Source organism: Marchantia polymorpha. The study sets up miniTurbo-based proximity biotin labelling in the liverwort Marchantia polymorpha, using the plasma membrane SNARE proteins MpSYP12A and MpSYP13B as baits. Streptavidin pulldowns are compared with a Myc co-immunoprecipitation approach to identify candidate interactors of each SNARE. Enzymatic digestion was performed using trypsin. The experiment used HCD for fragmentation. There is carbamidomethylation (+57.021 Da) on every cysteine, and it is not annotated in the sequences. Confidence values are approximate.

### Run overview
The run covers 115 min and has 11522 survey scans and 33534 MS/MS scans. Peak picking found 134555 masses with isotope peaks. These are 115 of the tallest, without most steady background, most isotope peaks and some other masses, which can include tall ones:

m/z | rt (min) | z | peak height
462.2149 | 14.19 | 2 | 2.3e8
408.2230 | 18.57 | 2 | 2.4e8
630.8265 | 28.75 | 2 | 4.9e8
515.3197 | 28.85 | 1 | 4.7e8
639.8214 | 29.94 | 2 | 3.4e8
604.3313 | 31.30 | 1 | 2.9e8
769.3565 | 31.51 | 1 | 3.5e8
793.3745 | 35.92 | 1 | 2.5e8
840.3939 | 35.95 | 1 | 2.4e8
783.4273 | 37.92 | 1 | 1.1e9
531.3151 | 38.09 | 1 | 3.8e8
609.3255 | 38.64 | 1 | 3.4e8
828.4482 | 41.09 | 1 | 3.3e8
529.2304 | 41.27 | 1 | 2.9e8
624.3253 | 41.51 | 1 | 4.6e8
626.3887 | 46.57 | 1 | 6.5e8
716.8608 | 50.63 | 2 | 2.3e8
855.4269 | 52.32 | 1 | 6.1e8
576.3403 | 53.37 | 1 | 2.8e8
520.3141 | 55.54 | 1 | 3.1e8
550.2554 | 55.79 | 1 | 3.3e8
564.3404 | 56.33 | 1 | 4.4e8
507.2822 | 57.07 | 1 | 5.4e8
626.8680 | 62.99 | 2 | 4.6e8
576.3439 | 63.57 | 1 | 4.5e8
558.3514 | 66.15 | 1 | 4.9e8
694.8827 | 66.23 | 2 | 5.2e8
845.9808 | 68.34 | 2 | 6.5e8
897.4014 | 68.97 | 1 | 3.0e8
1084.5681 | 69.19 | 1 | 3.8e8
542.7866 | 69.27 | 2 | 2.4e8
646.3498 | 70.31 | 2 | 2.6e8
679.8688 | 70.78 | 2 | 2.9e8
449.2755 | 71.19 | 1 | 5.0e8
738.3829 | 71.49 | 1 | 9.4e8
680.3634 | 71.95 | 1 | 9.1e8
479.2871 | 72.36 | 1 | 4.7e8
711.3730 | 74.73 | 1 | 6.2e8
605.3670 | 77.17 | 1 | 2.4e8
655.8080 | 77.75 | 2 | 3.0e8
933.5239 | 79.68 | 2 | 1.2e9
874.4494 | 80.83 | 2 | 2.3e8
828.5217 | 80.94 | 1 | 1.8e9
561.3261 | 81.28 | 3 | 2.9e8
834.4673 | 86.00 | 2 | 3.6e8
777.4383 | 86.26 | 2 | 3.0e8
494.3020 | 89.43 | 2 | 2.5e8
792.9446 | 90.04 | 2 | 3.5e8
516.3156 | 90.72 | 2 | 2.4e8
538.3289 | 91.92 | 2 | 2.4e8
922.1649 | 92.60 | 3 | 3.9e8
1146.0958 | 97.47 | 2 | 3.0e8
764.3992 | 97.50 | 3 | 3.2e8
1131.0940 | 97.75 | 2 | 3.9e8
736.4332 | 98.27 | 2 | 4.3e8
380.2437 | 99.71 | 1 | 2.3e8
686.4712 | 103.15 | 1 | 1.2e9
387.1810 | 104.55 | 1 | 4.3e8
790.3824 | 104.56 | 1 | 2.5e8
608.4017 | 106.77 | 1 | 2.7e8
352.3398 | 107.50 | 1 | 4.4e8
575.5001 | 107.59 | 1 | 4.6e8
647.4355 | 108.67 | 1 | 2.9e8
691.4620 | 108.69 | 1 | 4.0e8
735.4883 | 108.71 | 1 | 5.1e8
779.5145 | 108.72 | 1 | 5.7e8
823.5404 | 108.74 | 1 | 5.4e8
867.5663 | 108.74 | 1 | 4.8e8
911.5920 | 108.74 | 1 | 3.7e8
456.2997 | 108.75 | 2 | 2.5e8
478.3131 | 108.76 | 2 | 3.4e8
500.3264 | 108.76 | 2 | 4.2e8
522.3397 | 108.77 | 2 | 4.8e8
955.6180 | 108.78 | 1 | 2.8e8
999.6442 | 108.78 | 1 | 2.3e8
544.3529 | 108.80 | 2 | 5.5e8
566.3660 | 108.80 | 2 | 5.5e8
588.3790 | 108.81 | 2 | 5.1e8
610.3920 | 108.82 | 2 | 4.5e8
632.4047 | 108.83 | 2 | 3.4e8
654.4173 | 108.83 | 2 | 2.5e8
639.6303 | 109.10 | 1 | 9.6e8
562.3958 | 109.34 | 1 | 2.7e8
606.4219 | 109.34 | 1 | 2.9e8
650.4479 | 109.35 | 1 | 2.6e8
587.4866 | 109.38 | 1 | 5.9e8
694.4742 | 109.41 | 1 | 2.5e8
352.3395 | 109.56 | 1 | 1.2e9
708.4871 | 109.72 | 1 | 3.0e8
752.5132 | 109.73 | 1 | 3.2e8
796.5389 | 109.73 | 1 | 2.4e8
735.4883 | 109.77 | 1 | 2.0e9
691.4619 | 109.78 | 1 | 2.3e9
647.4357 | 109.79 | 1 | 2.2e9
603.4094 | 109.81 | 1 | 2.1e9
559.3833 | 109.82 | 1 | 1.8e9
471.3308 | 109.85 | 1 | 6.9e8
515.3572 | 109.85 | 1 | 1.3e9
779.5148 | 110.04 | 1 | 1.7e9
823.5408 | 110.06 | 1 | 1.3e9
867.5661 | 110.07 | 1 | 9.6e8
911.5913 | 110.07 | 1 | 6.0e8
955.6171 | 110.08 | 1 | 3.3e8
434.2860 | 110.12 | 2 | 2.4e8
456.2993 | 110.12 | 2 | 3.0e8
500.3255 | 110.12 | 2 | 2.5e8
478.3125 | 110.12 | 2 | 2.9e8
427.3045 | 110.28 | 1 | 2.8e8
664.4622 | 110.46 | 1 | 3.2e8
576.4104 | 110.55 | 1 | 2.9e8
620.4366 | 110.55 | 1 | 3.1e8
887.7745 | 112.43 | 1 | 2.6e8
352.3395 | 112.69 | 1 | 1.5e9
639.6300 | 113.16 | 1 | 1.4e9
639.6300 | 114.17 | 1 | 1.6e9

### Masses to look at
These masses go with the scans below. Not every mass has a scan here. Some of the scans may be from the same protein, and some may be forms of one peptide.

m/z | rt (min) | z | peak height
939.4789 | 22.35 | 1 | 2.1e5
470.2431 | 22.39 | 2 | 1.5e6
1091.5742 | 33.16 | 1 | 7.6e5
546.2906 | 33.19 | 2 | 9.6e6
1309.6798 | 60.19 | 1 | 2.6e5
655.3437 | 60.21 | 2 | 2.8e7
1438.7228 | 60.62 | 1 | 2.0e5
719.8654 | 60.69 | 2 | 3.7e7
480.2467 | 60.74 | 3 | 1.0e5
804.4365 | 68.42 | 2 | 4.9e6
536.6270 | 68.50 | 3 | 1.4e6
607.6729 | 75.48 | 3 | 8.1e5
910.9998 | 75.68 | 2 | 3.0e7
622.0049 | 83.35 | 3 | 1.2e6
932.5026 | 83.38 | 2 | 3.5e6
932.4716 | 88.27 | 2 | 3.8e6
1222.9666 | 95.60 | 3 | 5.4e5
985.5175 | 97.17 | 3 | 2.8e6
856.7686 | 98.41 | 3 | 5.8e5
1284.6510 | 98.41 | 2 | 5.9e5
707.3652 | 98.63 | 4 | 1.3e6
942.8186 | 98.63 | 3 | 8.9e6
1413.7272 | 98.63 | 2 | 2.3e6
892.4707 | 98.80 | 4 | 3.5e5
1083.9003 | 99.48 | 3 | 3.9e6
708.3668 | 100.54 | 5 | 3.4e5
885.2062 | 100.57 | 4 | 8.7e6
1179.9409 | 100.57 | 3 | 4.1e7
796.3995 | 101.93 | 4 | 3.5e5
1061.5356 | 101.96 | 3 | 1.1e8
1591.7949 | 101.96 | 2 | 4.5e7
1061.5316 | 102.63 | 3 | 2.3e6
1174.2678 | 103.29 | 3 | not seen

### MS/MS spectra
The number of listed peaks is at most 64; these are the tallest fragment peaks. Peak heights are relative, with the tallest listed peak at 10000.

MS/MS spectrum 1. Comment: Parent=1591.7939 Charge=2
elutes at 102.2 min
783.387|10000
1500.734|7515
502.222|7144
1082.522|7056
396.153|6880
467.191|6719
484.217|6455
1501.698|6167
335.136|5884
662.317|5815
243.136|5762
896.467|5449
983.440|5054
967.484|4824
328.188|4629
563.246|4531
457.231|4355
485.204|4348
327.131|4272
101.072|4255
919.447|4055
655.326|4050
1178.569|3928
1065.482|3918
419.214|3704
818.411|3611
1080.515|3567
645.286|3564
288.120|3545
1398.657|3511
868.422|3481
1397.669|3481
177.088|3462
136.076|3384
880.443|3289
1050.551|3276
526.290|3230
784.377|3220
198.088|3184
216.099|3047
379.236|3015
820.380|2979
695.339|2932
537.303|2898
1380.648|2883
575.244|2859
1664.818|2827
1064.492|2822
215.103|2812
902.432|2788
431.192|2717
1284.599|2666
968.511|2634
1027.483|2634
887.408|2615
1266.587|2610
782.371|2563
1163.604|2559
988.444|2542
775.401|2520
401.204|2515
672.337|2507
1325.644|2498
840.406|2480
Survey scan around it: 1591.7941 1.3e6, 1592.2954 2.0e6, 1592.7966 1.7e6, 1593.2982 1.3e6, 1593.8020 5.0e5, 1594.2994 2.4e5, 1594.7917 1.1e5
Fragment matches: {"y2": 177.088, "y4": 419.214, "y10": 1080.515, "y14": 1500.734, "b2": 216.099, "b4": 431.192, "b5": 502.222, "b12": 1284.599, "b13": 1397.669, "y3-18": 288.120, "y4-18": 401.204, "b2-18": 198.088, "b3-17": 327.131, "b5-18": 484.217, "b5-17": 485.204, "b7-17": 695.339, "b8-17": 782.371, "b9-18": 880.443, "b12-18": 1266.587, "b13-17": 1380.648, "b16-18": 1664.818, "a1": 101.072, "int LDV": 328.188, "int NGY": 335.136, "int DVLE": 457.231, "int PLSVE": 526.290, "int PLSVEE": 655.326, "Imm-Y": 136.076}
Candidate: QSQSAPLSVEEQIATIYTGVNGYLDVLETG (confidence 90%)
Source protein: ATP synthase subunit alpha, chloroplastic (atpA, P06283)

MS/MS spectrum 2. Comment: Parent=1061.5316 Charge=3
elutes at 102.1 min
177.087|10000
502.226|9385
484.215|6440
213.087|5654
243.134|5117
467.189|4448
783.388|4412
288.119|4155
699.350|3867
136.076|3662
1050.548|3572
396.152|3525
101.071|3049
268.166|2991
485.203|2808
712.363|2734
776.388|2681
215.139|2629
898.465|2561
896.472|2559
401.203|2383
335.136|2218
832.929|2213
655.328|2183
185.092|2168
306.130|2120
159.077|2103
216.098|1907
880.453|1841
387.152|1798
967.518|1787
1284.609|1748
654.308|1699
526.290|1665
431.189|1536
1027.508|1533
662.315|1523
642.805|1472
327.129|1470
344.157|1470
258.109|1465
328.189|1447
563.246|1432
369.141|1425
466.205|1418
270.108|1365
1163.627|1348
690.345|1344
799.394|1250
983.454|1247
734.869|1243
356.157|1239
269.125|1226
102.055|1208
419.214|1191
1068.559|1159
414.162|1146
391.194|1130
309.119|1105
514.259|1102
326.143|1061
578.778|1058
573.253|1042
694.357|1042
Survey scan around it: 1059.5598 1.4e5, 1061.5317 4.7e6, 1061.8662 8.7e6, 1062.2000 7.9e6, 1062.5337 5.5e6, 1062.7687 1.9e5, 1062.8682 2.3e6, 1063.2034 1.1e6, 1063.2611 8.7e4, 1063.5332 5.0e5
The same neutral mass as scan 1, in a different charge state and at about the same time. Shared peaks include that scan's b2, b4, b5, b12, y2 and y4.
Fragment matches: {"y2": 177.087, "y3": 306.130, "y4": 419.214, "b2": 216.098, "b3": 344.157, "b4": 431.189, "b5": 502.226, "b7": 712.363, "b8": 799.394, "b9": 898.465, "b10": 1027.508, "b12": 1284.609, "y2-18": 159.077, "y3-18": 288.119, "y4-18": 401.203, "b3-18": 326.143, "b3-17": 327.129, "b4-17": 414.162, "b5-18": 484.215, "b5-17": 485.203, "b7-18": 694.357, "b9-18": 880.453, "a1": 101.071, "int TI": 215.139, "int LE": 243.134, "int EQ": 258.109, "int LDV": 328.189, "int NGY": 335.136, "int EEQ-18": 369.141, "int EEQ": 387.152, "int PLSVE": 526.290, "int PLSVEE": 655.328, "Imm-E": 102.055, "Imm-Y": 136.076}
Candidate: QSQSAPLSVEEQIATIYTGVNGYLDVLETG (confidence 90%)
Source protein: ATP synthase subunit alpha, chloroplastic (atpA, P06283)

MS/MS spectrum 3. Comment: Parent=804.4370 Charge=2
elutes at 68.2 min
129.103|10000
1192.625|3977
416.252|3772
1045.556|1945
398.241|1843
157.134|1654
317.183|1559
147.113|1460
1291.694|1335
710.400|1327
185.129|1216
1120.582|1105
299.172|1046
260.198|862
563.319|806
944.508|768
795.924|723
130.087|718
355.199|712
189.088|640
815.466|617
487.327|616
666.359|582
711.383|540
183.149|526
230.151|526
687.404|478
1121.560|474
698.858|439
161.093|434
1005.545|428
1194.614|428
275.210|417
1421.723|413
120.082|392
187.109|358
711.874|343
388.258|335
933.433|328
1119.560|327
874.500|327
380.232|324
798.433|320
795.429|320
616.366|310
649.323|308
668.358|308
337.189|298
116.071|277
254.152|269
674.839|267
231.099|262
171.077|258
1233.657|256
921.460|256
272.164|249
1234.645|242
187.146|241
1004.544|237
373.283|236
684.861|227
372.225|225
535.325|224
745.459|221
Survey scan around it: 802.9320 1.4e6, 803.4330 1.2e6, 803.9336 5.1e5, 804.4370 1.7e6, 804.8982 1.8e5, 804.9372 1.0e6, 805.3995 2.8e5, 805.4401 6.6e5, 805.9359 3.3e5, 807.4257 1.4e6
Fragment matches: {"y1": 147.113, "y2": 260.198, "y3": 373.283, "y4": 487.327, "y5": 616.366, "y6": 687.404, "y7": 815.466, "y8": 944.508, "y9": 1045.556, "y10": 1192.625, "y11": 1291.694, "y12^2": 710.400, "b2": 189.088, "b3": 317.183, "b4": 416.252, "b5": 563.319, "b10": 1121.560, "b12^2": 674.839, "y1-18": 129.103, "y1-17": 130.087, "y7-17": 798.433, "b2-18": 171.077, "b3-18": 299.172, "b4-18": 398.241, "a2": 161.093, "a4": 388.258, "a5": 535.325, "precursor-18^2": 795.429, "precursor-17^2": 795.924, "int TK": 230.151, "int TE": 231.099, "Imm-F": 120.082}
Candidate: STKVFTEQAENLLK (confidence 99%)
Source protein: ATP synthase subunit alpha, chloroplastic (atpA, P06283)

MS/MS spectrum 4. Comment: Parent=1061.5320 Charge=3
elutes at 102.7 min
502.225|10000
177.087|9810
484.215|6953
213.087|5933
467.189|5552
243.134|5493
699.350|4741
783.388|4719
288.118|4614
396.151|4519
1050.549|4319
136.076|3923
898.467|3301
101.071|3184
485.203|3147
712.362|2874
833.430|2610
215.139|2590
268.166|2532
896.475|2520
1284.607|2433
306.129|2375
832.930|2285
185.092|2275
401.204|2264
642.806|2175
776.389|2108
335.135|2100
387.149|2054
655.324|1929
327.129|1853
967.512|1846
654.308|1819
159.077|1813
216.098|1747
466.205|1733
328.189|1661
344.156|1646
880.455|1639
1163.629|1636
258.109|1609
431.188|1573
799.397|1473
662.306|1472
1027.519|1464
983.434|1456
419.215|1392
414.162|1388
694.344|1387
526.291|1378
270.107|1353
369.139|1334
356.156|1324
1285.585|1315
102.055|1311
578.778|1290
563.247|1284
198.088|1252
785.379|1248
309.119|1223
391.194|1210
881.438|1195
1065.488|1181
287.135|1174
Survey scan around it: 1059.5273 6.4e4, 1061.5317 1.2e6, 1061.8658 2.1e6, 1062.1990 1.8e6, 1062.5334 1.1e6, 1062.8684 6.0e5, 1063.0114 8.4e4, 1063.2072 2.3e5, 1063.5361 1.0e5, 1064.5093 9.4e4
Same neutral mass as scan 1, at another charge and at about the same time. Shared peaks include scan 1's b2, b4, b5, b12, y2 and y4.
Fragment matches: {"y2": 177.087, "y3": 306.129, "y4": 419.215, "b2": 216.098, "b3": 344.156, "b4": 431.188, "b5": 502.225, "b7": 712.362, "b8": 799.397, "b9": 898.467, "b12": 1284.607, "y2-18": 159.077, "y3-18": 288.118, "y4-18": 401.204, "b2-18": 198.088, "b3-17": 327.129, "b4-17": 414.162, "b5-18": 484.215, "b5-17": 485.203, "b9-18": 880.455, "b9-17": 881.438, "a1": 101.071, "int TI": 215.139, "int LE": 243.134, "int EQ": 258.109, "int QSA": 287.135, "int LDV": 328.189, "int NGY": 335.135, "int EEQ-18": 369.139, "int EEQ": 387.149, "int PLSVE": 526.291, "Imm-E": 102.055, "Imm-Y": 136.076}
Candidate: QSQSAPLSVEEQIATIYTGVNGYLDVLETG (confidence 90%)
Source protein: ATP synthase subunit alpha, chloroplastic (atpA, P06283)

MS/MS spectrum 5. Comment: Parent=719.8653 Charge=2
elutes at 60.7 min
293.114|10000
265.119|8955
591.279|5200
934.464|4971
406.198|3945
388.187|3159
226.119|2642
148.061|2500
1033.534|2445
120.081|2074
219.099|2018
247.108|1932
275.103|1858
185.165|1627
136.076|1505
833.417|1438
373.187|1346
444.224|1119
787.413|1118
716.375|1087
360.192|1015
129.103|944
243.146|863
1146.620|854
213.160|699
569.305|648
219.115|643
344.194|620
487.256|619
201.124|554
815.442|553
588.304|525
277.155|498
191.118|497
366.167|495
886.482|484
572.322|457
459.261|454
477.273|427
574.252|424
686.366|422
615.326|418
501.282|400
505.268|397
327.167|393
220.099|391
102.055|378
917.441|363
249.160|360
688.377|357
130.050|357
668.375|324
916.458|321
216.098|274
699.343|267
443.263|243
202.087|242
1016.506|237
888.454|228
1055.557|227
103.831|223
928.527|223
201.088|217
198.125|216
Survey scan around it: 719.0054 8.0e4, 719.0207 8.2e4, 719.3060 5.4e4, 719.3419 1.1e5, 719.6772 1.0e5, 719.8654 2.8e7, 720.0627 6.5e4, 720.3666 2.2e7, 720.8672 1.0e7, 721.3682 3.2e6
Fragment matches: {"y1": 148.061, "y2": 219.099, "y3": 366.167, "y5": 591.279, "y6^2": 360.192, "y7": 833.417, "y8": 934.464, "y9": 1033.534, "y10": 1146.620, "b2": 293.114, "b3": 406.198, "b4": 505.268, "y1-18": 130.050, "y2-18": 201.088, "y5-17": 574.252, "y8-18": 916.458, "y8-17": 917.441, "y9-17": 1016.506, "b2-18": 275.103, "b3-18": 388.187, "b4-18": 487.256, "b5-18": 588.304, "b9-18": 1055.557, "a1": 102.055, "a2": 265.119, "a4": 477.273, "int LV-28": 185.165, "int FA-28": 191.118, "int PQ-28": 198.125, "int VT": 201.124, "int LV": 213.160, "int TN": 216.098, "int FA": 219.115, "int PQ": 226.119, "int NK": 243.146, "int YL-28": 249.160, "int YL": 277.155, "int TNK": 344.194, "int PQF": 373.187, "int VTNK": 443.263, "int PQFA": 444.224, "int KPQF": 501.282, "Imm-F": 120.081, "Imm-Y": 136.076}
Candidate: EYLVTNKPQFAE (confidence 99%)
Source protein: ATP synthase subunit alpha, chloroplastic (atpA, P06283)

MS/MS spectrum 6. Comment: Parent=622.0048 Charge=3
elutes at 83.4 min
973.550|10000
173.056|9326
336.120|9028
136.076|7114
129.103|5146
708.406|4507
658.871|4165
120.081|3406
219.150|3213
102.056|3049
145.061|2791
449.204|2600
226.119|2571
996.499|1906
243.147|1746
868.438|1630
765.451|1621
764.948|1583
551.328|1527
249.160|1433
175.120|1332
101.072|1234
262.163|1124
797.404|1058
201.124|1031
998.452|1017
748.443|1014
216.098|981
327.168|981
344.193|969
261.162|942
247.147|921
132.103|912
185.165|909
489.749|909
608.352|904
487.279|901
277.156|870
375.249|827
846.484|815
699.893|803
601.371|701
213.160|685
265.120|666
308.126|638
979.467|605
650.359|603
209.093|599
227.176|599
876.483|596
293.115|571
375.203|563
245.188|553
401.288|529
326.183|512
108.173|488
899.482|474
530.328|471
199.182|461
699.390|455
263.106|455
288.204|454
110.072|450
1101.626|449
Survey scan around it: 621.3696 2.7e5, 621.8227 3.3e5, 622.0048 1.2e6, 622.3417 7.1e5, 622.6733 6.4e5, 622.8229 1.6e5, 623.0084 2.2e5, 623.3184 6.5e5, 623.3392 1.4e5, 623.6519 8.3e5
Fragment matches: {"y1": 175.120, "y2": 288.204, "y3": 401.288, "y4": 530.328, "y5": 601.371, "y6": 748.443, "y8": 973.550, "y8^2": 487.279, "y9^2": 551.328, "y10^2": 608.352, "y11^2": 658.871, "y12^2": 708.406, "y13^2": 764.948, "y14^2": 846.484, "b1": 173.056, "b2": 336.120, "b3": 449.204, "y11-17^2": 650.359, "y12-17^2": 699.893, "a1": 145.061, "a2": 308.126, "int LV-28": 185.165, "int II-28": 199.182, "int VT": 201.124, "int LV": 213.160, "int TN": 216.098, "int PQ": 226.119, "int II": 227.176, "int NK": 243.147, "int YL-28": 249.160, "int YL": 277.156, "int TNK-18": 326.183, "int TNK": 344.193, "Imm-Q": 101.072, "Imm-E": 102.056, "Imm-F": 120.081, "Imm-Y": 136.076, "y13^2 isotope": 765.451}
Candidate: (+43.01)-EYLVTNKPQFAEIIR (confidence 90%)
Source protein: ATP synthase subunit alpha, chloroplastic (atpA, P06283)

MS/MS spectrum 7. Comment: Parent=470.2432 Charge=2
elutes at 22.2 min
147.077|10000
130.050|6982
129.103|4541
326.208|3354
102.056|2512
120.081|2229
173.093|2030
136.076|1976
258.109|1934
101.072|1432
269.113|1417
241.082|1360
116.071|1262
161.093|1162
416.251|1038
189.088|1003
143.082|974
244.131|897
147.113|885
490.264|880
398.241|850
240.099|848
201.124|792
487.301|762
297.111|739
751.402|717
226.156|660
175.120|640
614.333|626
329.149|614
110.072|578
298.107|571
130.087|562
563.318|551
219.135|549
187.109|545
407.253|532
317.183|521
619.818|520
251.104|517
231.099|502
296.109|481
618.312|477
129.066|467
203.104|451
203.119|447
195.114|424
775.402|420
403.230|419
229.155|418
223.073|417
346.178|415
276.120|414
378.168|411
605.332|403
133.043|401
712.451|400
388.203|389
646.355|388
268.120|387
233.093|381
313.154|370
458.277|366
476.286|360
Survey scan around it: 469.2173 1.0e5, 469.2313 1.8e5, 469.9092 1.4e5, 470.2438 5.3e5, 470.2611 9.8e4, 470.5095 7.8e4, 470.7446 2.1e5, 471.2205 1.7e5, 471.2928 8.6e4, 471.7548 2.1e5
Against scan 3, the neutral mass is about 668.39 Da lighter. Recurring here: scan 3's b2, b3, b4 and b5. Moved by the same mass: that scan's y7 to 147.077 (y1 here), y8 to 276.120 (y2 here).
Fragment matches: {"y1": 147.077, "y2": 276.120, "y6": 751.402, "b2": 189.088, "b3": 317.183, "b4": 416.251, "b5": 563.318, "y1-18": 129.066, "y1-17": 130.050, "y2-18": 258.109, "b4-18": 398.241, "b6-18": 646.355, "b7-18": 775.402, "b7-18^2": 388.203, "a2": 161.093, "int TE-28": 203.104, "int TE": 231.099, "int FTE": 378.168, "int TKVF": 476.286, "Imm-Q": 101.072, "Imm-E": 102.056, "Imm-F": 120.081}
Candidate: STKVFTEQ (confidence 99%)
Source protein: ATP synthase subunit alpha, chloroplastic (atpA, P06283)

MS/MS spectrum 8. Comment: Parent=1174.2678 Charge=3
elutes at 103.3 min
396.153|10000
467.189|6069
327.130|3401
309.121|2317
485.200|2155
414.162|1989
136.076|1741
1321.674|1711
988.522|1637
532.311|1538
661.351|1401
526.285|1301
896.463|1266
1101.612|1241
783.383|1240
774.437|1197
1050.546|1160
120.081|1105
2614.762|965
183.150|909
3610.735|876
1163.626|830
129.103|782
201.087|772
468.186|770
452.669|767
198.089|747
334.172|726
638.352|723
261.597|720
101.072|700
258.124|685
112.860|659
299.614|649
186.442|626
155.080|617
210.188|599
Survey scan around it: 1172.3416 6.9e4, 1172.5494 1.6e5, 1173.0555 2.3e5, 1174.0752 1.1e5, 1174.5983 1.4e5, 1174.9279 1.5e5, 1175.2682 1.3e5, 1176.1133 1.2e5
Fragment matches: {"y5": 532.311, "y6": 661.351, "y7": 774.437, "y9": 988.522, "y10": 1101.612, "b3": 327.130, "b4": 414.162, "b5": 485.200, "y1-18": 129.103, "b3-18": 309.121, "b4-18": 396.153, "b5-18": 467.189, "int PLSVE": 526.285, "Imm-Q": 101.072, "Imm-Y": 136.076}
Candidate: (-17.03)-QSQSAPLSVEEQIATIYTGVNGYLDVLETGQVK (confidence 90%)
Source protein: ATP synthase subunit alpha, chloroplastic (atpA, P06283)

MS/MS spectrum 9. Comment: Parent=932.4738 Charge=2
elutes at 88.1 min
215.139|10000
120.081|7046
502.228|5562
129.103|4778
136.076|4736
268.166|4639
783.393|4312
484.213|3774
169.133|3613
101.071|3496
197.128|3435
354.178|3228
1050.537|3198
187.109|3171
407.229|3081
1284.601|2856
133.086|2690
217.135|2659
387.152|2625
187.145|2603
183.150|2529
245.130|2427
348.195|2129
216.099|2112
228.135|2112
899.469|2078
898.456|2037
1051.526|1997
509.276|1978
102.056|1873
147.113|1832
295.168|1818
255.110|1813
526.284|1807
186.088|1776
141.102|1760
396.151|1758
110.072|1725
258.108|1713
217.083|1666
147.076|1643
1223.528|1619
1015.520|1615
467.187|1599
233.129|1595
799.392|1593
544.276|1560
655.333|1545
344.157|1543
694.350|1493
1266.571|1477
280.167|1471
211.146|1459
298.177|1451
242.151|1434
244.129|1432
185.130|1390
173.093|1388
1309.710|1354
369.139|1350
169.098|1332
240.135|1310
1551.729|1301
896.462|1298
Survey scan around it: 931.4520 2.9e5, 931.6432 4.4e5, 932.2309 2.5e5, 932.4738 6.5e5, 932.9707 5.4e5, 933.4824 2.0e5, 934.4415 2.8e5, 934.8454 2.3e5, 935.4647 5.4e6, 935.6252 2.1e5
Against scan 2, the neutral mass is about 1318.64 Da lighter. Shared peaks include that scan's b2, b3, b5, b8, b9 and b12.
Fragment matches: {"y2": 295.168, "b2": 216.099, "b3": 344.157, "b5": 502.228, "b8": 799.392, "b9": 898.456, "b12": 1284.601, "b5-18": 484.213, "b7-18": 694.350, "b12-18": 1266.571, "a1": 101.071, "int PLS-18": 280.167, "int PLS": 298.177, "int EEQ-18": 369.139, "int EEQ": 387.152, "int PLSVE": 526.284, "int PLSVEE": 655.333, "Imm-E": 102.056, "Imm-Y": 136.076}
Candidate: QSQSAPLSVEEQIATIY (confidence 65%)
Source protein: ATP synthase subunit alpha, chloroplastic (atpA, P06283), if the peptide is right

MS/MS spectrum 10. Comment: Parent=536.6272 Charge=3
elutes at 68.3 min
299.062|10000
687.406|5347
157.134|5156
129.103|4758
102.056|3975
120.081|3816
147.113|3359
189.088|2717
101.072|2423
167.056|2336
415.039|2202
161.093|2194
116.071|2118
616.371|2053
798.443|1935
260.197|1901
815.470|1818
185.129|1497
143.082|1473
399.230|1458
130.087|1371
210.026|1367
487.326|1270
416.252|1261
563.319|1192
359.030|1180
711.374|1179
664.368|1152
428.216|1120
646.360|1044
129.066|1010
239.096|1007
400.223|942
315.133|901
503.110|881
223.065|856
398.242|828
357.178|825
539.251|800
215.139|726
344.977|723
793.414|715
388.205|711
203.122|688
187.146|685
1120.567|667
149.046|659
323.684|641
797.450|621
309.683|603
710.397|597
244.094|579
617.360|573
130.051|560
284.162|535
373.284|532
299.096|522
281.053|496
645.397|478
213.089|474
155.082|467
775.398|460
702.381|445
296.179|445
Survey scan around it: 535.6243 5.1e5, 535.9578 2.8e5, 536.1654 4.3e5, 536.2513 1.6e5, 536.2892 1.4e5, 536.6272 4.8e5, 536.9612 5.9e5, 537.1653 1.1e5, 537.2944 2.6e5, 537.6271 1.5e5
Same neutral mass as scan 3, in a different charge state and at about the same time. Shared peaks include scan 3's y1, y2, y3, y4, y5, y6, y7 and y12^2.
Fragment matches: {"y1": 147.113, "y2": 260.197, "y3": 373.284, "y3^2": 187.146, "y4": 487.326, "y5": 616.371, "y6": 687.406, "y7": 815.470, "y11^2": 646.360, "y12^2": 710.397, "b2": 189.088, "b4": 416.252, "b5": 563.319, "b6": 664.368, "b7": 793.414, "y1-18": 129.103, "y1-17": 130.087, "y7-18": 797.450, "y7-17": 798.443, "b4-18": 398.242, "b4-17": 399.230, "b6-18^2": 323.684, "b7-18": 775.398, "b7-18^2": 388.205, "a2": 161.093, "int EN": 244.094, "int AEN": 315.133, "int ENL": 357.178, "int AENL": 428.216, "Imm-Q": 101.072, "Imm-E": 102.056, "Imm-F": 120.081}
Candidate: STKVFTEQAENLLK (confidence 99%)
Source protein: ATP synthase subunit alpha, chloroplastic (atpA, P06283)

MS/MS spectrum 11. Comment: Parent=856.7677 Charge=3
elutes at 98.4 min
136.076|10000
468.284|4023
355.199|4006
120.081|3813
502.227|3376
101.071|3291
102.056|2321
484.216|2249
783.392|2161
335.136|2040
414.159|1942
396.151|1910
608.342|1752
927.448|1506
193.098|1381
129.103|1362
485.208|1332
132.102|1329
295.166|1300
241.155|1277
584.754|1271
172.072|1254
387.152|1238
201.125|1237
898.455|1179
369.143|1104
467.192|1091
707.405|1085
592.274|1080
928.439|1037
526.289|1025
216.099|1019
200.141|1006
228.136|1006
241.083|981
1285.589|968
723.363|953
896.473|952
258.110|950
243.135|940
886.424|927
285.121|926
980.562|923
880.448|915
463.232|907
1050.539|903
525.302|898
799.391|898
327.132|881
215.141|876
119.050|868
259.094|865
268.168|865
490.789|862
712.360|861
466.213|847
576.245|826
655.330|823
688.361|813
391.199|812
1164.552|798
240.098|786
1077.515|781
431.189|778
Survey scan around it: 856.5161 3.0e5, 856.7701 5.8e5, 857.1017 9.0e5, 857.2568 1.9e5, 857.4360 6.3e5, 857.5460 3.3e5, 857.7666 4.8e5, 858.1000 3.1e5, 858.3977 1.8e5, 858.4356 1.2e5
Relative to scan 2, this peptide measures about 614.29 Da lighter. Shared peaks include that scan's b2, b4, b5, b7, b8 and b9.
Fragment matches: {"y1": 132.102, "y2": 295.166, "y7": 723.363, "y8": 886.424, "b2": 216.099, "b4": 431.189, "b5": 502.227, "b7": 712.360, "b8": 799.391, "b9": 898.455, "b3-17": 327.132, "b4-17": 414.159, "b5-18": 484.216, "b5-17": 485.208, "b9-18": 880.448, "a1": 101.071, "int NGY": 335.136, "int EEQ-18": 369.143, "int EEQ": 387.152, "int PLSVE": 526.289, "int PLSVEE": 655.330, "Imm-E": 102.056, "Imm-Y": 136.076}
Candidate: QSQSAPLSVEEQIATIYTGVNGYL (confidence 90%)
Source protein: ATP synthase subunit alpha, chloroplastic (atpA, P06283)

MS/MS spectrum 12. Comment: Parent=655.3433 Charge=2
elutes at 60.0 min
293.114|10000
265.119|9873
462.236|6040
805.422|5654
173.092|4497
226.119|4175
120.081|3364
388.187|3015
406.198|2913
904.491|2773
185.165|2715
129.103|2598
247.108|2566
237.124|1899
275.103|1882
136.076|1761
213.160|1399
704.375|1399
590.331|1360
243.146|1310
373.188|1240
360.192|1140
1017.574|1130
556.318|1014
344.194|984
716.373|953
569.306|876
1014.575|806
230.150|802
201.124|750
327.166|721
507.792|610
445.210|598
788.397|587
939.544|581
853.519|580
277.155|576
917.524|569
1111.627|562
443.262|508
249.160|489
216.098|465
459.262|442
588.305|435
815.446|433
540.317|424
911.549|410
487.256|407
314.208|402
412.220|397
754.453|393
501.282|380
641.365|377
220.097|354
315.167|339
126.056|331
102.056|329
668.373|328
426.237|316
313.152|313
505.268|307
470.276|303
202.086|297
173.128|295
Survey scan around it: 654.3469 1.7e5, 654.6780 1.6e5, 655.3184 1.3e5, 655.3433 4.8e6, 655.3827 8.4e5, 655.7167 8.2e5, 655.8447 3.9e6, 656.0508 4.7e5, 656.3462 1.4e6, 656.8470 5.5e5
Against scan 5, the neutral mass is about 129.04 Da lighter. The peaks in common include that scan's b2, b3 and b4. Shifted by that mass: that scan's y3 to 237.124 (y2 here), y5 to 462.236 (y4 here), y7 to 704.375 (y6 here), y8 to 805.422 (y7 here), y9 to 904.491 (y8 here).
Fragment matches: {"y2": 237.124, "y4": 462.236, "y5": 590.331, "y6": 704.375, "y7": 805.422, "y8": 904.491, "y9": 1017.574, "b2": 293.114, "b3": 406.198, "b4": 505.268, "y4-17": 445.210, "y7-17": 788.397, "b2-18": 275.103, "b3-18": 388.187, "b4-18": 487.256, "b5-18": 588.305, "a1": 102.056, "a2": 265.119, "int VT-28": 173.128, "int LV-28": 185.165, "int VT": 201.124, "int LV": 213.160, "int TN": 216.098, "int PQ": 226.119, "int NK": 243.146, "int YL-28": 249.160, "int YL": 277.155, "int LVT": 314.208, "int VTN": 315.167, "int TNK": 344.194, "int PQF": 373.188, "int VTNK": 443.262, "int KPQF": 501.282, "Imm-F": 120.081, "Imm-Y": 136.076}
Candidate: EYLVTNKPQFA (confidence 99%)
Source protein: ATP synthase subunit alpha, chloroplastic (atpA, P06283)

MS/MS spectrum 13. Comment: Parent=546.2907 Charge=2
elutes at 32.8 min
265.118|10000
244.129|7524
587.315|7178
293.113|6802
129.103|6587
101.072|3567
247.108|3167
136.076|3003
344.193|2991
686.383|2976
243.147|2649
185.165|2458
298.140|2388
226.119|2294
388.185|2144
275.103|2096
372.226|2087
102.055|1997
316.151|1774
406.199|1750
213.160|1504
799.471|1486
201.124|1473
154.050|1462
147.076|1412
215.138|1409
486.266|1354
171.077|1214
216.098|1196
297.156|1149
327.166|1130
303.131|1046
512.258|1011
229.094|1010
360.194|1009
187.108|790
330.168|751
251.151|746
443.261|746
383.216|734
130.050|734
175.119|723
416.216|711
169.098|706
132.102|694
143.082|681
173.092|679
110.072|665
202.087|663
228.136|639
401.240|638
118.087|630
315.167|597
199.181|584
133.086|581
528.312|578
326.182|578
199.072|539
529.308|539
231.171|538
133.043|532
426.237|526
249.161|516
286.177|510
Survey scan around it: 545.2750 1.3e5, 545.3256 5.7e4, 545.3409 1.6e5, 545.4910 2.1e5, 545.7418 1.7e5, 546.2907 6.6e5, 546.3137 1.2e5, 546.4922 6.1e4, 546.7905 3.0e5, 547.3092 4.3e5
Against scan 12, this peptide measures about 218.11 Da lighter. The peaks in common include that scan's b2 and b3. Moved by the same mass: that scan's y4 to 244.129 (y2 here), y5 to 372.226 (y3 here), y6 to 486.266 (y4 here), y7 to 587.315 (y5 here), y8 to 686.383 (y6 here).
Fragment matches: {"y1": 147.076, "y2": 244.129, "y3": 372.226, "y4": 486.266, "y5": 587.315, "y6": 686.383, "y7": 799.471, "b2": 293.113, "b3": 406.199, "y1-17": 130.050, "y2-18": 226.119, "b2-18": 275.103, "b3-18": 388.185, "b7-17^2": 416.216, "a1": 102.055, "a2": 265.118, "int LV-28": 185.165, "int VT": 201.124, "int LV": 213.160, "int TN": 216.098, "int NK": 243.147, "int VTN-18": 297.156, "int VTN": 315.167, "int TNK-18": 326.182, "int TNK": 344.193, "int VTNK": 443.261, "Imm-Q": 101.072, "Imm-Y": 136.076}
Candidate: EYLVTNKPQ (confidence 99%)
Source protein: ATP synthase subunit alpha, chloroplastic (atpA, P06283)

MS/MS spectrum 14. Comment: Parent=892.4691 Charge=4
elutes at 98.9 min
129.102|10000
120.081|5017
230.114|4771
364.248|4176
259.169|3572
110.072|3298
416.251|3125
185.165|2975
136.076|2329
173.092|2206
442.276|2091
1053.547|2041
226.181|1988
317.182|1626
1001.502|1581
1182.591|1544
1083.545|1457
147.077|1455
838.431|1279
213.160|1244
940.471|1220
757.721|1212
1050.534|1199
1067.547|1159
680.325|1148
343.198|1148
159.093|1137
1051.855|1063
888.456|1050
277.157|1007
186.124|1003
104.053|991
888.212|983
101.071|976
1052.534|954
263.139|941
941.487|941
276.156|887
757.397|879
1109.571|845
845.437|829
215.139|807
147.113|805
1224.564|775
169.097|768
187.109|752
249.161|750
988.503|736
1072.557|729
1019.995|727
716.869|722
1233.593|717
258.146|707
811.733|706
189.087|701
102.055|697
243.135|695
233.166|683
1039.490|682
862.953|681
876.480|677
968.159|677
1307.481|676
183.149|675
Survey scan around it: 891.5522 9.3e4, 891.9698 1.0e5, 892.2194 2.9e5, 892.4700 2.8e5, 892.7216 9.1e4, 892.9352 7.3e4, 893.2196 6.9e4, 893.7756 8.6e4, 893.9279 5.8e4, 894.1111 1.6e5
Fragment matches: {"y1": 147.113, "y2": 276.156, "y5": 680.325, "y7": 940.471, "y8": 1053.547, "y9": 1182.591, "y11^2": 716.869, "y14^2": 888.456, "y16^2": 988.503, "y17^2": 1052.534, "y25^3": 1001.502, "y26^3": 1050.534, "y27^3": 1083.545, "b2": 189.087, "b3": 317.182, "b3^2": 159.093, "b4": 416.251, "b20^3": 757.397, "y1-18": 129.102, "y2-18": 258.146, "Imm-Q": 101.071, "Imm-E": 102.055, "Imm-H": 110.072, "Imm-F": 120.081}
Candidate: STKVFTEQAENLLKEAITEHIELFLFQEEK at M+2 (confidence 85%); else STKVFTEQAEN(+0.98)LLKEAITEHIELFLFQEEK at M+1 (confidence 10%)
Source protein: ATP synthase subunit alpha, chloroplastic (atpA, P06283)

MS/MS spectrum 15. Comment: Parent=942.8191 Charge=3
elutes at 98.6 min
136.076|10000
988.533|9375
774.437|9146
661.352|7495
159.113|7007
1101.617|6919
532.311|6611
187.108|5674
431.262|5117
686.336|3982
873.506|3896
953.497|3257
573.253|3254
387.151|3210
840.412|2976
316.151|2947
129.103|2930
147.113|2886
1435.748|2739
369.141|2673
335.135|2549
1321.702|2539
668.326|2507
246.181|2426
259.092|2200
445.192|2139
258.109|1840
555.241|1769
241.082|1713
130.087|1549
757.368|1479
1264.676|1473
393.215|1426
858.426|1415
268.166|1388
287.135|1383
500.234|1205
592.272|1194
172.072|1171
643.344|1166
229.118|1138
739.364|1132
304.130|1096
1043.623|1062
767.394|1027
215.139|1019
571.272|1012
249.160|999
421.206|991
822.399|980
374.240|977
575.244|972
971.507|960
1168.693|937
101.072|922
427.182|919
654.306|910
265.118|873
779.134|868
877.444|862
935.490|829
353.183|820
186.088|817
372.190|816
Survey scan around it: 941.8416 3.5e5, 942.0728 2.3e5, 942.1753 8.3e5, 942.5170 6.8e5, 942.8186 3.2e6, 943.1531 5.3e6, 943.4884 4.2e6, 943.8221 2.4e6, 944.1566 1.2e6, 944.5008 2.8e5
Compared with scan 8, the neutral mass is about 694.35 Da lighter. Recurring here: that scan's y5, y6, y7, y9 and y10.
Fragment matches: {"y1": 147.113, "y2": 246.181, "y3": 374.240, "y4": 431.262, "y5": 532.311, "y6": 661.352, "y7": 774.437, "y8": 873.506, "y9": 988.533, "y10": 1101.617, "y11": 1264.676, "y12": 1321.702, "y13": 1435.748, "b2": 187.108, "b3": 316.151, "b4": 445.192, "b5": 573.253, "b6": 686.336, "b7": 757.368, "b8": 858.426, "b9": 971.507, "y1-18": 129.103, "y1-17": 130.087, "y6-18": 643.344, "b4-18": 427.182, "b5-18": 555.241, "b6-18": 668.326, "b7-18": 739.364, "b8-18": 840.412, "b9-18": 953.497, "a2": 159.113, "int NG": 172.072, "int GQ": 186.088, "int TI": 215.139, "int VE": 229.118, "int EE-18": 241.082, "int EQ": 258.109, "int EE": 259.092, "int YT": 265.118, "int TGQ": 287.135, "int NGY": 335.135, "int EEQ-18": 369.141, "int TGVN": 372.190, "int EEQ": 387.151, "int YTGV": 421.206, "int EEQI": 500.234, "Imm-Q": 101.072, "Imm-Y": 136.076}
Candidate: SVEEQIATIYTGVNGYLDVLETGQVK (confidence 99%)
Source protein: ATP synthase subunit alpha, chloroplastic (atpA, P06283)

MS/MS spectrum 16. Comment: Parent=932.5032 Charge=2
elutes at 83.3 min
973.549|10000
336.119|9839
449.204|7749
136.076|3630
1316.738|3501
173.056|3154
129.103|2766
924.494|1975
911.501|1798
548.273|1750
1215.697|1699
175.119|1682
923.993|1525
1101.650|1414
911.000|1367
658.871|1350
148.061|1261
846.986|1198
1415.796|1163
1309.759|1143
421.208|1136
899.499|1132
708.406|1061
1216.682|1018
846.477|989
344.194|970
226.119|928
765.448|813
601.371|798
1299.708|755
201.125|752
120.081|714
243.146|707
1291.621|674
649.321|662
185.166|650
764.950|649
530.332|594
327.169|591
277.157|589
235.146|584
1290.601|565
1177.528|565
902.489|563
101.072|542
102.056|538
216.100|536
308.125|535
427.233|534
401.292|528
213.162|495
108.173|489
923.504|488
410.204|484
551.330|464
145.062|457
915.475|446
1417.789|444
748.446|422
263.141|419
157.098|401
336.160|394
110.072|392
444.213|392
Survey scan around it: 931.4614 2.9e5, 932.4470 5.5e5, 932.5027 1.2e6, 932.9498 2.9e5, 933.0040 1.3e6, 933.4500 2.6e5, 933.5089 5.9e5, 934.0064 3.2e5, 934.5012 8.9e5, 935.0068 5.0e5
Same neutral mass as scan 6, in a different charge state and at about the same time. Recurring here: that scan's y5, y6, y8, y9^2, y11^2, y12^2, y13^2 and y14^2.
Fragment matches: {"y1": 175.119, "y3": 401.292, "y4": 530.332, "y5": 601.371, "y6": 748.446, "y8": 973.549, "y9": 1101.650, "y9^2": 551.330, "y10": 1215.697, "y11": 1316.738, "y11^2": 658.871, "y12": 1415.796, "y12^2": 708.406, "y13^2": 764.950, "y14^2": 846.477, "b1": 173.056, "b2": 336.119, "b3": 449.204, "b4": 548.273, "b5": 649.321, "y11-17": 1299.708, "a1": 145.062, "a2": 308.125, "a3": 421.208, "precursor-18^2": 923.504, "precursor-17^2": 923.993, "int LV-28": 185.166, "int VT": 201.125, "int LV": 213.162, "int TN": 216.100, "int PQ": 226.119, "int NK": 243.146, "int YL": 277.157, "int TNK": 344.194, "Imm-Q": 101.072, "Imm-E": 102.056, "Imm-F": 120.081, "Imm-Y": 136.076, "y13^2 isotope": 765.448, "y14^2 isotope": 846.986, "precursor-17^2 isotope": 924.494}
Candidate: (+43.01)-EYLVTNKPQFAEIIR (confidence 90%)
Source protein: ATP synthase subunit alpha, chloroplastic (atpA, P06283)

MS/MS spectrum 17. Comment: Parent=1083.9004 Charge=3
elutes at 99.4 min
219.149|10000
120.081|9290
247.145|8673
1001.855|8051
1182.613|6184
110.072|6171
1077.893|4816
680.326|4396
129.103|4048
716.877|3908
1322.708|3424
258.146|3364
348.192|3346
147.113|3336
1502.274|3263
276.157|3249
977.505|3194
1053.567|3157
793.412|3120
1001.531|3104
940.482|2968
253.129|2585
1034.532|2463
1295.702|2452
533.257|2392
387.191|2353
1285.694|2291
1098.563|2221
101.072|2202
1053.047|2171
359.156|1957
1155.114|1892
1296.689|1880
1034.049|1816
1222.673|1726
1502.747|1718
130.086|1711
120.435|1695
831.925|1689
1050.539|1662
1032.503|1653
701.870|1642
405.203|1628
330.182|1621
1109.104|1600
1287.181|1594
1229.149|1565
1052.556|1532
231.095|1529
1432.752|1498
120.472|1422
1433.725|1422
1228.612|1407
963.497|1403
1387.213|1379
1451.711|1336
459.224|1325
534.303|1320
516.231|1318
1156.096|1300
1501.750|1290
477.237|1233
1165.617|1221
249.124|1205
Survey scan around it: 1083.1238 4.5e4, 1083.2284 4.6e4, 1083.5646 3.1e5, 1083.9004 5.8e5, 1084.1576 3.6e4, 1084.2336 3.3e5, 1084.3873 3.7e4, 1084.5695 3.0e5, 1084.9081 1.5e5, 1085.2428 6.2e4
Fragment matches: {"y1": 147.113, "y2": 276.157, "y3": 405.203, "y4": 533.257, "y5": 680.326, "y6": 793.412, "y7": 940.482, "y8": 1053.567, "y9": 1182.613, "y10": 1295.702, "y11": 1432.752, "y11^2": 716.877, "y13^2": 831.925, "y17^2": 1052.556, "y18^2": 1109.104, "y20^2": 1222.673, "y21^2": 1287.181, "y22^2": 1322.708, "y26^3": 1050.539, "b2": 247.145, "b3": 348.192, "b4": 477.237, "b9": 1032.503, "b12^2": 701.870, "b17^2": 977.505, "b18^2": 1034.049, "b19^2": 1098.563, "b20^2": 1155.114, "y1-18": 129.103, "y1-17": 130.086, "y2-18": 258.146, "y3-18": 387.191, "y4-17": 516.231, "b3-18": 330.182, "b4-18": 459.224, "a2": 219.149, "precursor-17^3": 1077.893, "int FT": 249.124, "int TEQ": 359.156, "Imm-Q": 101.072, "Imm-H": 110.072, "Imm-F": 120.081}
Candidate: VFTEQAENLLKEAITEHIELFLFQEEK at M+1 (confidence 99%)
Source protein: ATP synthase subunit alpha, chloroplastic (atpA, P06283)

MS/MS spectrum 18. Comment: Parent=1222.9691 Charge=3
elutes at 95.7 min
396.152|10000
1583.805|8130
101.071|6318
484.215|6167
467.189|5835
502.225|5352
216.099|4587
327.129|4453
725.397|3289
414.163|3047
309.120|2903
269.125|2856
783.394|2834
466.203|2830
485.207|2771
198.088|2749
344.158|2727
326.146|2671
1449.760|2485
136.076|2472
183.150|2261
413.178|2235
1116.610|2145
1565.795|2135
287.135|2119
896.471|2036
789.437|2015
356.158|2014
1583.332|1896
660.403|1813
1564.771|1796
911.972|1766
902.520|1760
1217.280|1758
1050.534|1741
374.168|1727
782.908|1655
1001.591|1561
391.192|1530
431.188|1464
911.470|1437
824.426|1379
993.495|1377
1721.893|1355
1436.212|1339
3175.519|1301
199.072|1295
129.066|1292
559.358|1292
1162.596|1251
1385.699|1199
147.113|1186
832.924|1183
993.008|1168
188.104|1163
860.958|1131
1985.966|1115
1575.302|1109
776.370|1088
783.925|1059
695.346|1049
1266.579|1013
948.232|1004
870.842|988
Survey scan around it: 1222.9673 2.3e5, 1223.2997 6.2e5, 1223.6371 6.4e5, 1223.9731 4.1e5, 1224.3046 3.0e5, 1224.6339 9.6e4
Against scan 4, the neutral mass is about 484.31 Da heavier. Shared peaks include scan 4's b2, b3, b4 and b5.
Fragment matches: {"y1": 147.113, "y5": 559.358, "y6": 660.403, "y7": 789.437, "y8": 902.520, "y9": 1001.591, "y10": 1116.610, "y13^2": 725.397, "y14^2": 782.908, "y16^2": 860.958, "y17^2": 911.470, "y18^2": 993.008, "y29^2": 1583.332, "b2": 216.099, "b3": 344.158, "b4": 431.188, "b5": 502.225, "b2-18": 198.088, "b2-17": 199.072, "b3-18": 326.146, "b3-17": 327.129, "b4-18": 413.178, "b4-17": 414.163, "b5-18": 484.215, "b5-17": 485.207, "b7-17": 695.346, "b12-18": 1266.579, "b19-18": 1985.966, "a1": 101.071, "a2": 188.104, "precursor-17^3": 1217.280, "int QSA-18": 269.125, "int QSA": 287.135, "int SQSA": 374.168, "Imm-Y": 136.076, "y17^2 isotope": 911.972}
Candidate: QSQSAPLSVEEQIATIYTGVN(+0.98)GYLDVLETGQVKK (confidence 90%)
Source protein: ATP synthase subunit alpha, chloroplastic (atpA, P06283)

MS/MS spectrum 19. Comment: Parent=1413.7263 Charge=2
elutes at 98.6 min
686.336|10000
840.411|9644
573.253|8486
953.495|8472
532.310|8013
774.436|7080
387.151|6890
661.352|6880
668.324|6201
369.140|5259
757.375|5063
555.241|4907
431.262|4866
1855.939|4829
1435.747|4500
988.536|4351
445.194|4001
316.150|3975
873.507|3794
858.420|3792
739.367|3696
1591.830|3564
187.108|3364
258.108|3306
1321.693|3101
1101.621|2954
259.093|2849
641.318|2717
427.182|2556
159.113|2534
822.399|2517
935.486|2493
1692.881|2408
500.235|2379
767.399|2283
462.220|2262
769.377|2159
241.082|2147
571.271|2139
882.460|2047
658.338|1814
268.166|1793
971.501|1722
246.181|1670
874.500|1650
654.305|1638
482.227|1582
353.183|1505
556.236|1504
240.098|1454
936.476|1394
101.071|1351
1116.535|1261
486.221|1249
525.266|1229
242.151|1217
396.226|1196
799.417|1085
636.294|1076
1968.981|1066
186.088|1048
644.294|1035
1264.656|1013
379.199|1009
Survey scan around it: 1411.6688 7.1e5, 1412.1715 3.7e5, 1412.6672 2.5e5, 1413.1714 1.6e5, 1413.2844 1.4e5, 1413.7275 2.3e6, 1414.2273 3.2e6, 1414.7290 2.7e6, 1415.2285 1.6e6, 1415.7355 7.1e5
Same neutral mass as scan 15, at another charge and at about the same time. Recurring here: scan 15's y5, y6, y7, y8, y9, y10, y12 and y13.
Fragment matches: {"y2": 246.181, "y4": 431.262, "y5": 532.310, "y6": 661.352, "y7": 774.436, "y8": 873.507, "y9": 988.536, "y10": 1101.621, "y12": 1321.693, "y13": 1435.747, "y15": 1591.830, "y16": 1692.881, "y17": 1855.939, "b2": 187.108, "b3": 316.150, "b4": 445.194, "b5": 573.253, "b6": 686.336, "b7": 757.375, "b8": 858.420, "b9": 971.501, "b4-18": 427.182, "b5-18": 555.241, "b6-18": 668.324, "b7-18": 739.367, "b8-18": 840.411, "b9-18": 953.495, "a2": 159.113, "a6": 658.338, "int GQ": 186.088, "int EQ-18": 240.098, "int EE-18": 241.082, "int QI": 242.151, "int EQ": 258.108, "int EE": 259.093, "int EEQ-18": 369.140, "int EEQ": 387.151, "int VEEQ": 486.221, "int EEQI": 500.235, "Imm-Q": 101.071}
Candidate: SVEEQIATIYTGVNGYLDVLETGQVK (confidence 99%)
Source protein: ATP synthase subunit alpha, chloroplastic (atpA, P06283)

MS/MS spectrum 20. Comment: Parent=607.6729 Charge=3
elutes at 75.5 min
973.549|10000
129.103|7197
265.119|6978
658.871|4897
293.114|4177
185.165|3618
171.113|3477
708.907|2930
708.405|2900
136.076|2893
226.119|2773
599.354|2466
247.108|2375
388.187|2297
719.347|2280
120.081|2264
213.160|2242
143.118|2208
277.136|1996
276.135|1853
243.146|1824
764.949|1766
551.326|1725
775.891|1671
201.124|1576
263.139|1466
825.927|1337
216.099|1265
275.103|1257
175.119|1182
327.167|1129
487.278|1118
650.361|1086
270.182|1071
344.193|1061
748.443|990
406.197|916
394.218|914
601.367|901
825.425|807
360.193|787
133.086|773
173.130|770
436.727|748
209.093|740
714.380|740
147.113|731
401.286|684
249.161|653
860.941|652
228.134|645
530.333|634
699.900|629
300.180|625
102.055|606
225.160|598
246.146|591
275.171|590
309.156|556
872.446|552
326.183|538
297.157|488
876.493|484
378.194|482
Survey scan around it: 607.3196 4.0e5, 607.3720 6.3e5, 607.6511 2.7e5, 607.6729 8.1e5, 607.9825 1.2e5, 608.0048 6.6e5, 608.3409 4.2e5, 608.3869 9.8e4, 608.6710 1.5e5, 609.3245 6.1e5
Relative to scan 16, the neutral mass is about 42.99 Da lighter. Recurring here: that scan's y4, y5, y6, y8, y9^2, y11^2, y12^2 and y13^2.
Fragment matches: {"y1": 175.119, "y3": 401.286, "y4": 530.333, "y5": 601.367, "y6": 748.443, "y7": 876.493, "y8": 973.549, "y8^2": 487.278, "y9^2": 551.326, "y11^2": 658.871, "y12^2": 708.405, "y13^2": 764.949, "b2": 293.114, "b3": 406.197, "y11-17^2": 650.361, "b2-18": 275.103, "b3-18": 388.187, "a1": 102.055, "a2": 265.119, "int VT-28": 173.130, "int LV-28": 185.165, "int VT": 201.124, "int LV": 213.160, "int TN": 216.099, "int PQ": 226.119, "int NK": 243.146, "int QF": 276.135, "int TNK-18": 326.183, "int TNK": 344.193, "Imm-F": 120.081, "Imm-Y": 136.076, "y12^2 isotope": 708.907}
Candidate: EYLVTNKPQFAEIIR (confidence 90%)
Source protein: ATP synthase subunit alpha, chloroplastic (atpA, P06283)

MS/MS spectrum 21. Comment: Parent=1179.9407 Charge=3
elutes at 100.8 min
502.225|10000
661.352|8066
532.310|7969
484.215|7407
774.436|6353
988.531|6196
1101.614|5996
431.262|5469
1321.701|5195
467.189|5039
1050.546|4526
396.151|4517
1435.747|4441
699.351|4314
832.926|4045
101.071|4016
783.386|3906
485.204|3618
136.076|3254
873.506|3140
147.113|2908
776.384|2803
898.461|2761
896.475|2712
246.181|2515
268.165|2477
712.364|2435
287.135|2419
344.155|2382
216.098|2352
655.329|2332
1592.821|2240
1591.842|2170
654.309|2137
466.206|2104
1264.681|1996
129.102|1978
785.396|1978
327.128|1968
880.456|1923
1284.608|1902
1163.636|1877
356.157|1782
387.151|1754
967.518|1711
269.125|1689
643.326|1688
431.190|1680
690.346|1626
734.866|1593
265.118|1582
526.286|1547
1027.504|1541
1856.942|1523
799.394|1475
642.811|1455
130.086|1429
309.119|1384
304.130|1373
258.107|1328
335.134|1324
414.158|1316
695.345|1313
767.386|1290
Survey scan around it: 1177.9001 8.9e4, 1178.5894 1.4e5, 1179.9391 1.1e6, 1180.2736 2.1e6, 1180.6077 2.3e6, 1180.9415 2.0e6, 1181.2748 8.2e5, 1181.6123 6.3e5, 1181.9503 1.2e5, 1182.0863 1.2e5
Relative to scan 8, the neutral mass is about 17.02 Da heavier. Recurring here: scan 8's y5, y6, y7, y9 and y10. Shifted by that mass: that scan's b3 to 344.155, b4 to 431.190, b5 to 502.225.
Fragment matches: {"y1": 147.113, "y2": 246.181, "y4": 431.262, "y5": 532.310, "y6": 661.352, "y7": 774.436, "y8": 873.506, "y9": 988.531, "y10": 1101.614, "y11": 1264.681, "y12": 1321.701, "y13": 1435.747, "y15": 1591.842, "b2": 216.098, "b3": 344.155, "b4": 431.190, "b5": 502.225, "b7": 712.364, "b8": 799.394, "b9": 898.461, "b10": 1027.504, "b12": 1284.608, "y1-18": 129.102, "y1-17": 130.086, "b3-17": 327.128, "b4-17": 414.158, "b5-18": 484.215, "b5-17": 485.204, "b9-18": 880.456, "a1": 101.071, "int EQ": 258.107, "int YT": 265.118, "int QSA-18": 269.125, "int QSA": 287.135, "int NGY": 335.134, "int EEQ": 387.151, "int PLSVE": 526.286, "int PLSVEE": 655.329, "Imm-Y": 136.076}
Candidate: QSQSAPLSVEEQIATIYTGVNGYLDVLETGQVK (confidence 99%)
Source protein: ATP synthase subunit alpha, chloroplastic (atpA, P06283)

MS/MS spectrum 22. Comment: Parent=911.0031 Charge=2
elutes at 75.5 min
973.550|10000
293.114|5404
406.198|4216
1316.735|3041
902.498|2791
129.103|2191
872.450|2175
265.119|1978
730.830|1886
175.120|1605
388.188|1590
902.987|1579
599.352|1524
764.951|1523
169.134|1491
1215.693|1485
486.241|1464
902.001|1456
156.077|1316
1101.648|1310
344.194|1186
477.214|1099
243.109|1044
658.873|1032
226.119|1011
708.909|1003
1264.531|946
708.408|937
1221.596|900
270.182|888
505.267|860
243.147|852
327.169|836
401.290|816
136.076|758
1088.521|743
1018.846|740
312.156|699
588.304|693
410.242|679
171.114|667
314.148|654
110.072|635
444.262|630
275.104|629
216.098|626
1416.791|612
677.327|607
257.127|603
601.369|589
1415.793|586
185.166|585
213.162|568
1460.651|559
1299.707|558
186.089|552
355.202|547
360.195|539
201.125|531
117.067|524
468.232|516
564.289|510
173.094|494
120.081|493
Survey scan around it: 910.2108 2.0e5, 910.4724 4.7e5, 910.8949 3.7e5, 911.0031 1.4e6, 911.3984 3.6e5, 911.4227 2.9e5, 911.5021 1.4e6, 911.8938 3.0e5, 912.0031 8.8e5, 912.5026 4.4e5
Same neutral mass as scan 20, in a different charge state and at about the same time. Recurring here: that scan's b3, y1, y3, y5, y8, y11^2, y12^2 and y13^2.
Fragment matches: {"y1": 175.120, "y3": 401.290, "y5": 601.369, "y8": 973.550, "y9": 1101.648, "y10": 1215.693, "y11": 1316.735, "y11^2": 658.873, "y12": 1415.793, "y12^2": 708.408, "y13^2": 764.951, "b2": 293.114, "b3": 406.198, "b4": 505.267, "y11-17": 1299.707, "b2-18": 275.104, "b3-18": 388.188, "b5-18": 588.304, "a2": 265.119, "precursor-18^2": 902.001, "precursor-17^2": 902.498, "int LV-28": 185.166, "int VT": 201.125, "int LV": 213.162, "int TN": 216.098, "int PQ": 226.119, "int NK": 243.147, "int TNK": 344.194, "Imm-F": 120.081, "Imm-Y": 136.076, "y12^2 isotope": 708.909, "y12 isotope": 1416.791}
Candidate: EYLVTNKPQFAEIIR (confidence 99%)
Source protein: ATP synthase subunit alpha, chloroplastic (atpA, P06283)

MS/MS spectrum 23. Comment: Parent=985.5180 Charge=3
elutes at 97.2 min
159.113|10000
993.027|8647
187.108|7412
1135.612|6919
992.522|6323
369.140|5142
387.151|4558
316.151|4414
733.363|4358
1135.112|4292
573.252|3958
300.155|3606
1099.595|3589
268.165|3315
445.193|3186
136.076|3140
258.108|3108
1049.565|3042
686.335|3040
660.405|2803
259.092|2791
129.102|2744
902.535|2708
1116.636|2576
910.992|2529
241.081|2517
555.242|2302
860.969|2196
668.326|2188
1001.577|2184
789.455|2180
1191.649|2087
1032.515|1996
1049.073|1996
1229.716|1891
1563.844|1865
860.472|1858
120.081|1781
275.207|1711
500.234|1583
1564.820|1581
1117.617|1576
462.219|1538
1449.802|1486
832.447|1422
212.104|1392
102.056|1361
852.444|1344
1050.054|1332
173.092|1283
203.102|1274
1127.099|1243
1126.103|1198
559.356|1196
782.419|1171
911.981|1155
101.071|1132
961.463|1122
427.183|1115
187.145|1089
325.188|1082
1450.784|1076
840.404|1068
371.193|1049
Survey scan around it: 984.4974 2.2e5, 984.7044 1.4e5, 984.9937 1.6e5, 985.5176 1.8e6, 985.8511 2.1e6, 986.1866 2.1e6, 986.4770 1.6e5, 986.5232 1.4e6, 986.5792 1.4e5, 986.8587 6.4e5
Against scan 19, this peptide measures about 128.09 Da heavier. The peaks in common include scan 19's b2, b3, b4, b5 and b6. Moved by the same mass: scan 19's y4 to 559.356 (y5 here), y5 to 660.405 (y6 here), y6 to 789.455 (y7 here), y7 to 902.535 (y8 here), y9 to 1116.636 (y10 here).
Fragment matches: {"y2": 275.207, "y5": 559.356, "y6": 660.405, "y7": 789.455, "y8": 902.535, "y10": 1116.636, "y11": 1229.716, "y13": 1449.802, "y14": 1563.844, "y14^2": 782.419, "y16^2": 860.472, "y17^2": 910.992, "y18^2": 992.522, "y19^2": 1049.073, "y20^2": 1099.595, "y21^2": 1135.112, "y22^2": 1191.649, "b2": 187.108, "b3": 316.151, "b4": 445.193, "b5": 573.252, "b6": 686.335, "y1-18": 129.102, "y21-18^2": 1126.103, "b4-18": 427.183, "b5-18": 555.242, "b6-18": 668.326, "b8-18": 840.404, "a2": 159.113, "int AT": 173.092, "int EE-18": 241.081, "int EQ": 258.108, "int EE": 259.092, "int EEQ-18": 369.140, "int EQI": 371.193, "int EEQ": 387.151, "int EEQI": 500.234, "Imm-Q": 101.071, "Imm-E": 102.056, "Imm-Y": 136.076, "y16^2 isotope": 860.969, "y18^2 isotope": 993.027, "y21^2 isotope": 1135.612}
Candidate: SVEEQIATIYTGVNGYLDVLETGQVKK (confidence 99%)
Source protein: ATP synthase subunit alpha, chloroplastic (atpA, P06283)

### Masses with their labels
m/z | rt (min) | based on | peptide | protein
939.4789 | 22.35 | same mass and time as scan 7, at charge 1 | STKVFTEQ | atpA
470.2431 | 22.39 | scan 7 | STKVFTEQ | atpA
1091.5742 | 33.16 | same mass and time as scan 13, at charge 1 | EYLVTNKPQ | atpA
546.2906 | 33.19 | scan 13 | EYLVTNKPQ | atpA
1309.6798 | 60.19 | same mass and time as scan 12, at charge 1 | EYLVTNKPQFA | atpA
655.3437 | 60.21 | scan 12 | EYLVTNKPQFA | atpA
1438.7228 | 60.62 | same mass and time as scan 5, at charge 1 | EYLVTNKPQFAE | atpA
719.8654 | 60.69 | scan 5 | EYLVTNKPQFAE | atpA
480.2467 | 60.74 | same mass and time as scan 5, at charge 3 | EYLVTNKPQFAE | atpA
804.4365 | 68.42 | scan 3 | STKVFTEQAENLLK | atpA
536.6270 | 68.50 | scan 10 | STKVFTEQAENLLK | atpA
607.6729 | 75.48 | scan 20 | EYLVTNKPQFAEIIR | atpA
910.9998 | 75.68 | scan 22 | EYLVTNKPQFAEIIR | atpA
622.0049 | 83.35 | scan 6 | (+43.01)-EYLVTNKPQFAEIIR | atpA
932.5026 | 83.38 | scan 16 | (+43.01)-EYLVTNKPQFAEIIR | atpA
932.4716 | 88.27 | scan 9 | QSQSAPLSVEEQIATIY (uncertain) | atpA, if the peptide is right
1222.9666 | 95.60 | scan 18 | QSQSAPLSVEEQIATIYTGVN(+0.98)GYLDVLETGQVKK | atpA
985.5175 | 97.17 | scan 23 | SVEEQIATIYTGVNGYLDVLETGQVKK | atpA
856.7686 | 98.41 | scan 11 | QSQSAPLSVEEQIATIYTGVNGYL | atpA
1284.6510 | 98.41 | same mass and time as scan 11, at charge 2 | QSQSAPLSVEEQIATIYTGVNGYL | atpA
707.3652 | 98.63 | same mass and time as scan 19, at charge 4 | SVEEQIATIYTGVNGYLDVLETGQVK | atpA
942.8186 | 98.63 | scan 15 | SVEEQIATIYTGVNGYLDVLETGQVK | atpA
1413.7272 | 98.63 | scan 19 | SVEEQIATIYTGVNGYLDVLETGQVK | atpA
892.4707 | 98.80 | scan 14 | STKVFTEQAENLLKEAITEHIELFLFQEEK at M+2 | atpA
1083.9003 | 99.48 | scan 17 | VFTEQAENLLKEAITEHIELFLFQEEK at M+1 | atpA
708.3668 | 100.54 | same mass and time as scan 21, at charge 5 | QSQSAPLSVEEQIATIYTGVNGYLDVLETGQVK | atpA
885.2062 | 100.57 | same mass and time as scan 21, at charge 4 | QSQSAPLSVEEQIATIYTGVNGYLDVLETGQVK | atpA
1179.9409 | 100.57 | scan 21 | QSQSAPLSVEEQIATIYTGVNGYLDVLETGQVK | atpA
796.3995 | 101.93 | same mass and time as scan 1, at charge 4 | QSQSAPLSVEEQIATIYTGVNGYLDVLETG | atpA
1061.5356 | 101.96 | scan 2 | QSQSAPLSVEEQIATIYTGVNGYLDVLETG | atpA
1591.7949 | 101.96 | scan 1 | QSQSAPLSVEEQIATIYTGVNGYLDVLETG | atpA
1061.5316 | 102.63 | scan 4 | QSQSAPLSVEEQIATIYTGVNGYLDVLETG | atpA
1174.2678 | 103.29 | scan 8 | (-17.03)-QSQSAPLSVEEQIATIYTGVNGYLDVLETGQVK | atpA

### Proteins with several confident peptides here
- Scans 1, 2, 3, 4, 5, 6, 7, 8, 10, 11, 12, 13, 14, 15, 16, 17, 18, 19, 20, 21, 22 and 23: 14 peptides of ATP synthase subunit alpha, chloroplastic (atpA, P06283). These scans cover residues 423-456 and 463-507 of its 507 residues. Scan 9 may belong here too.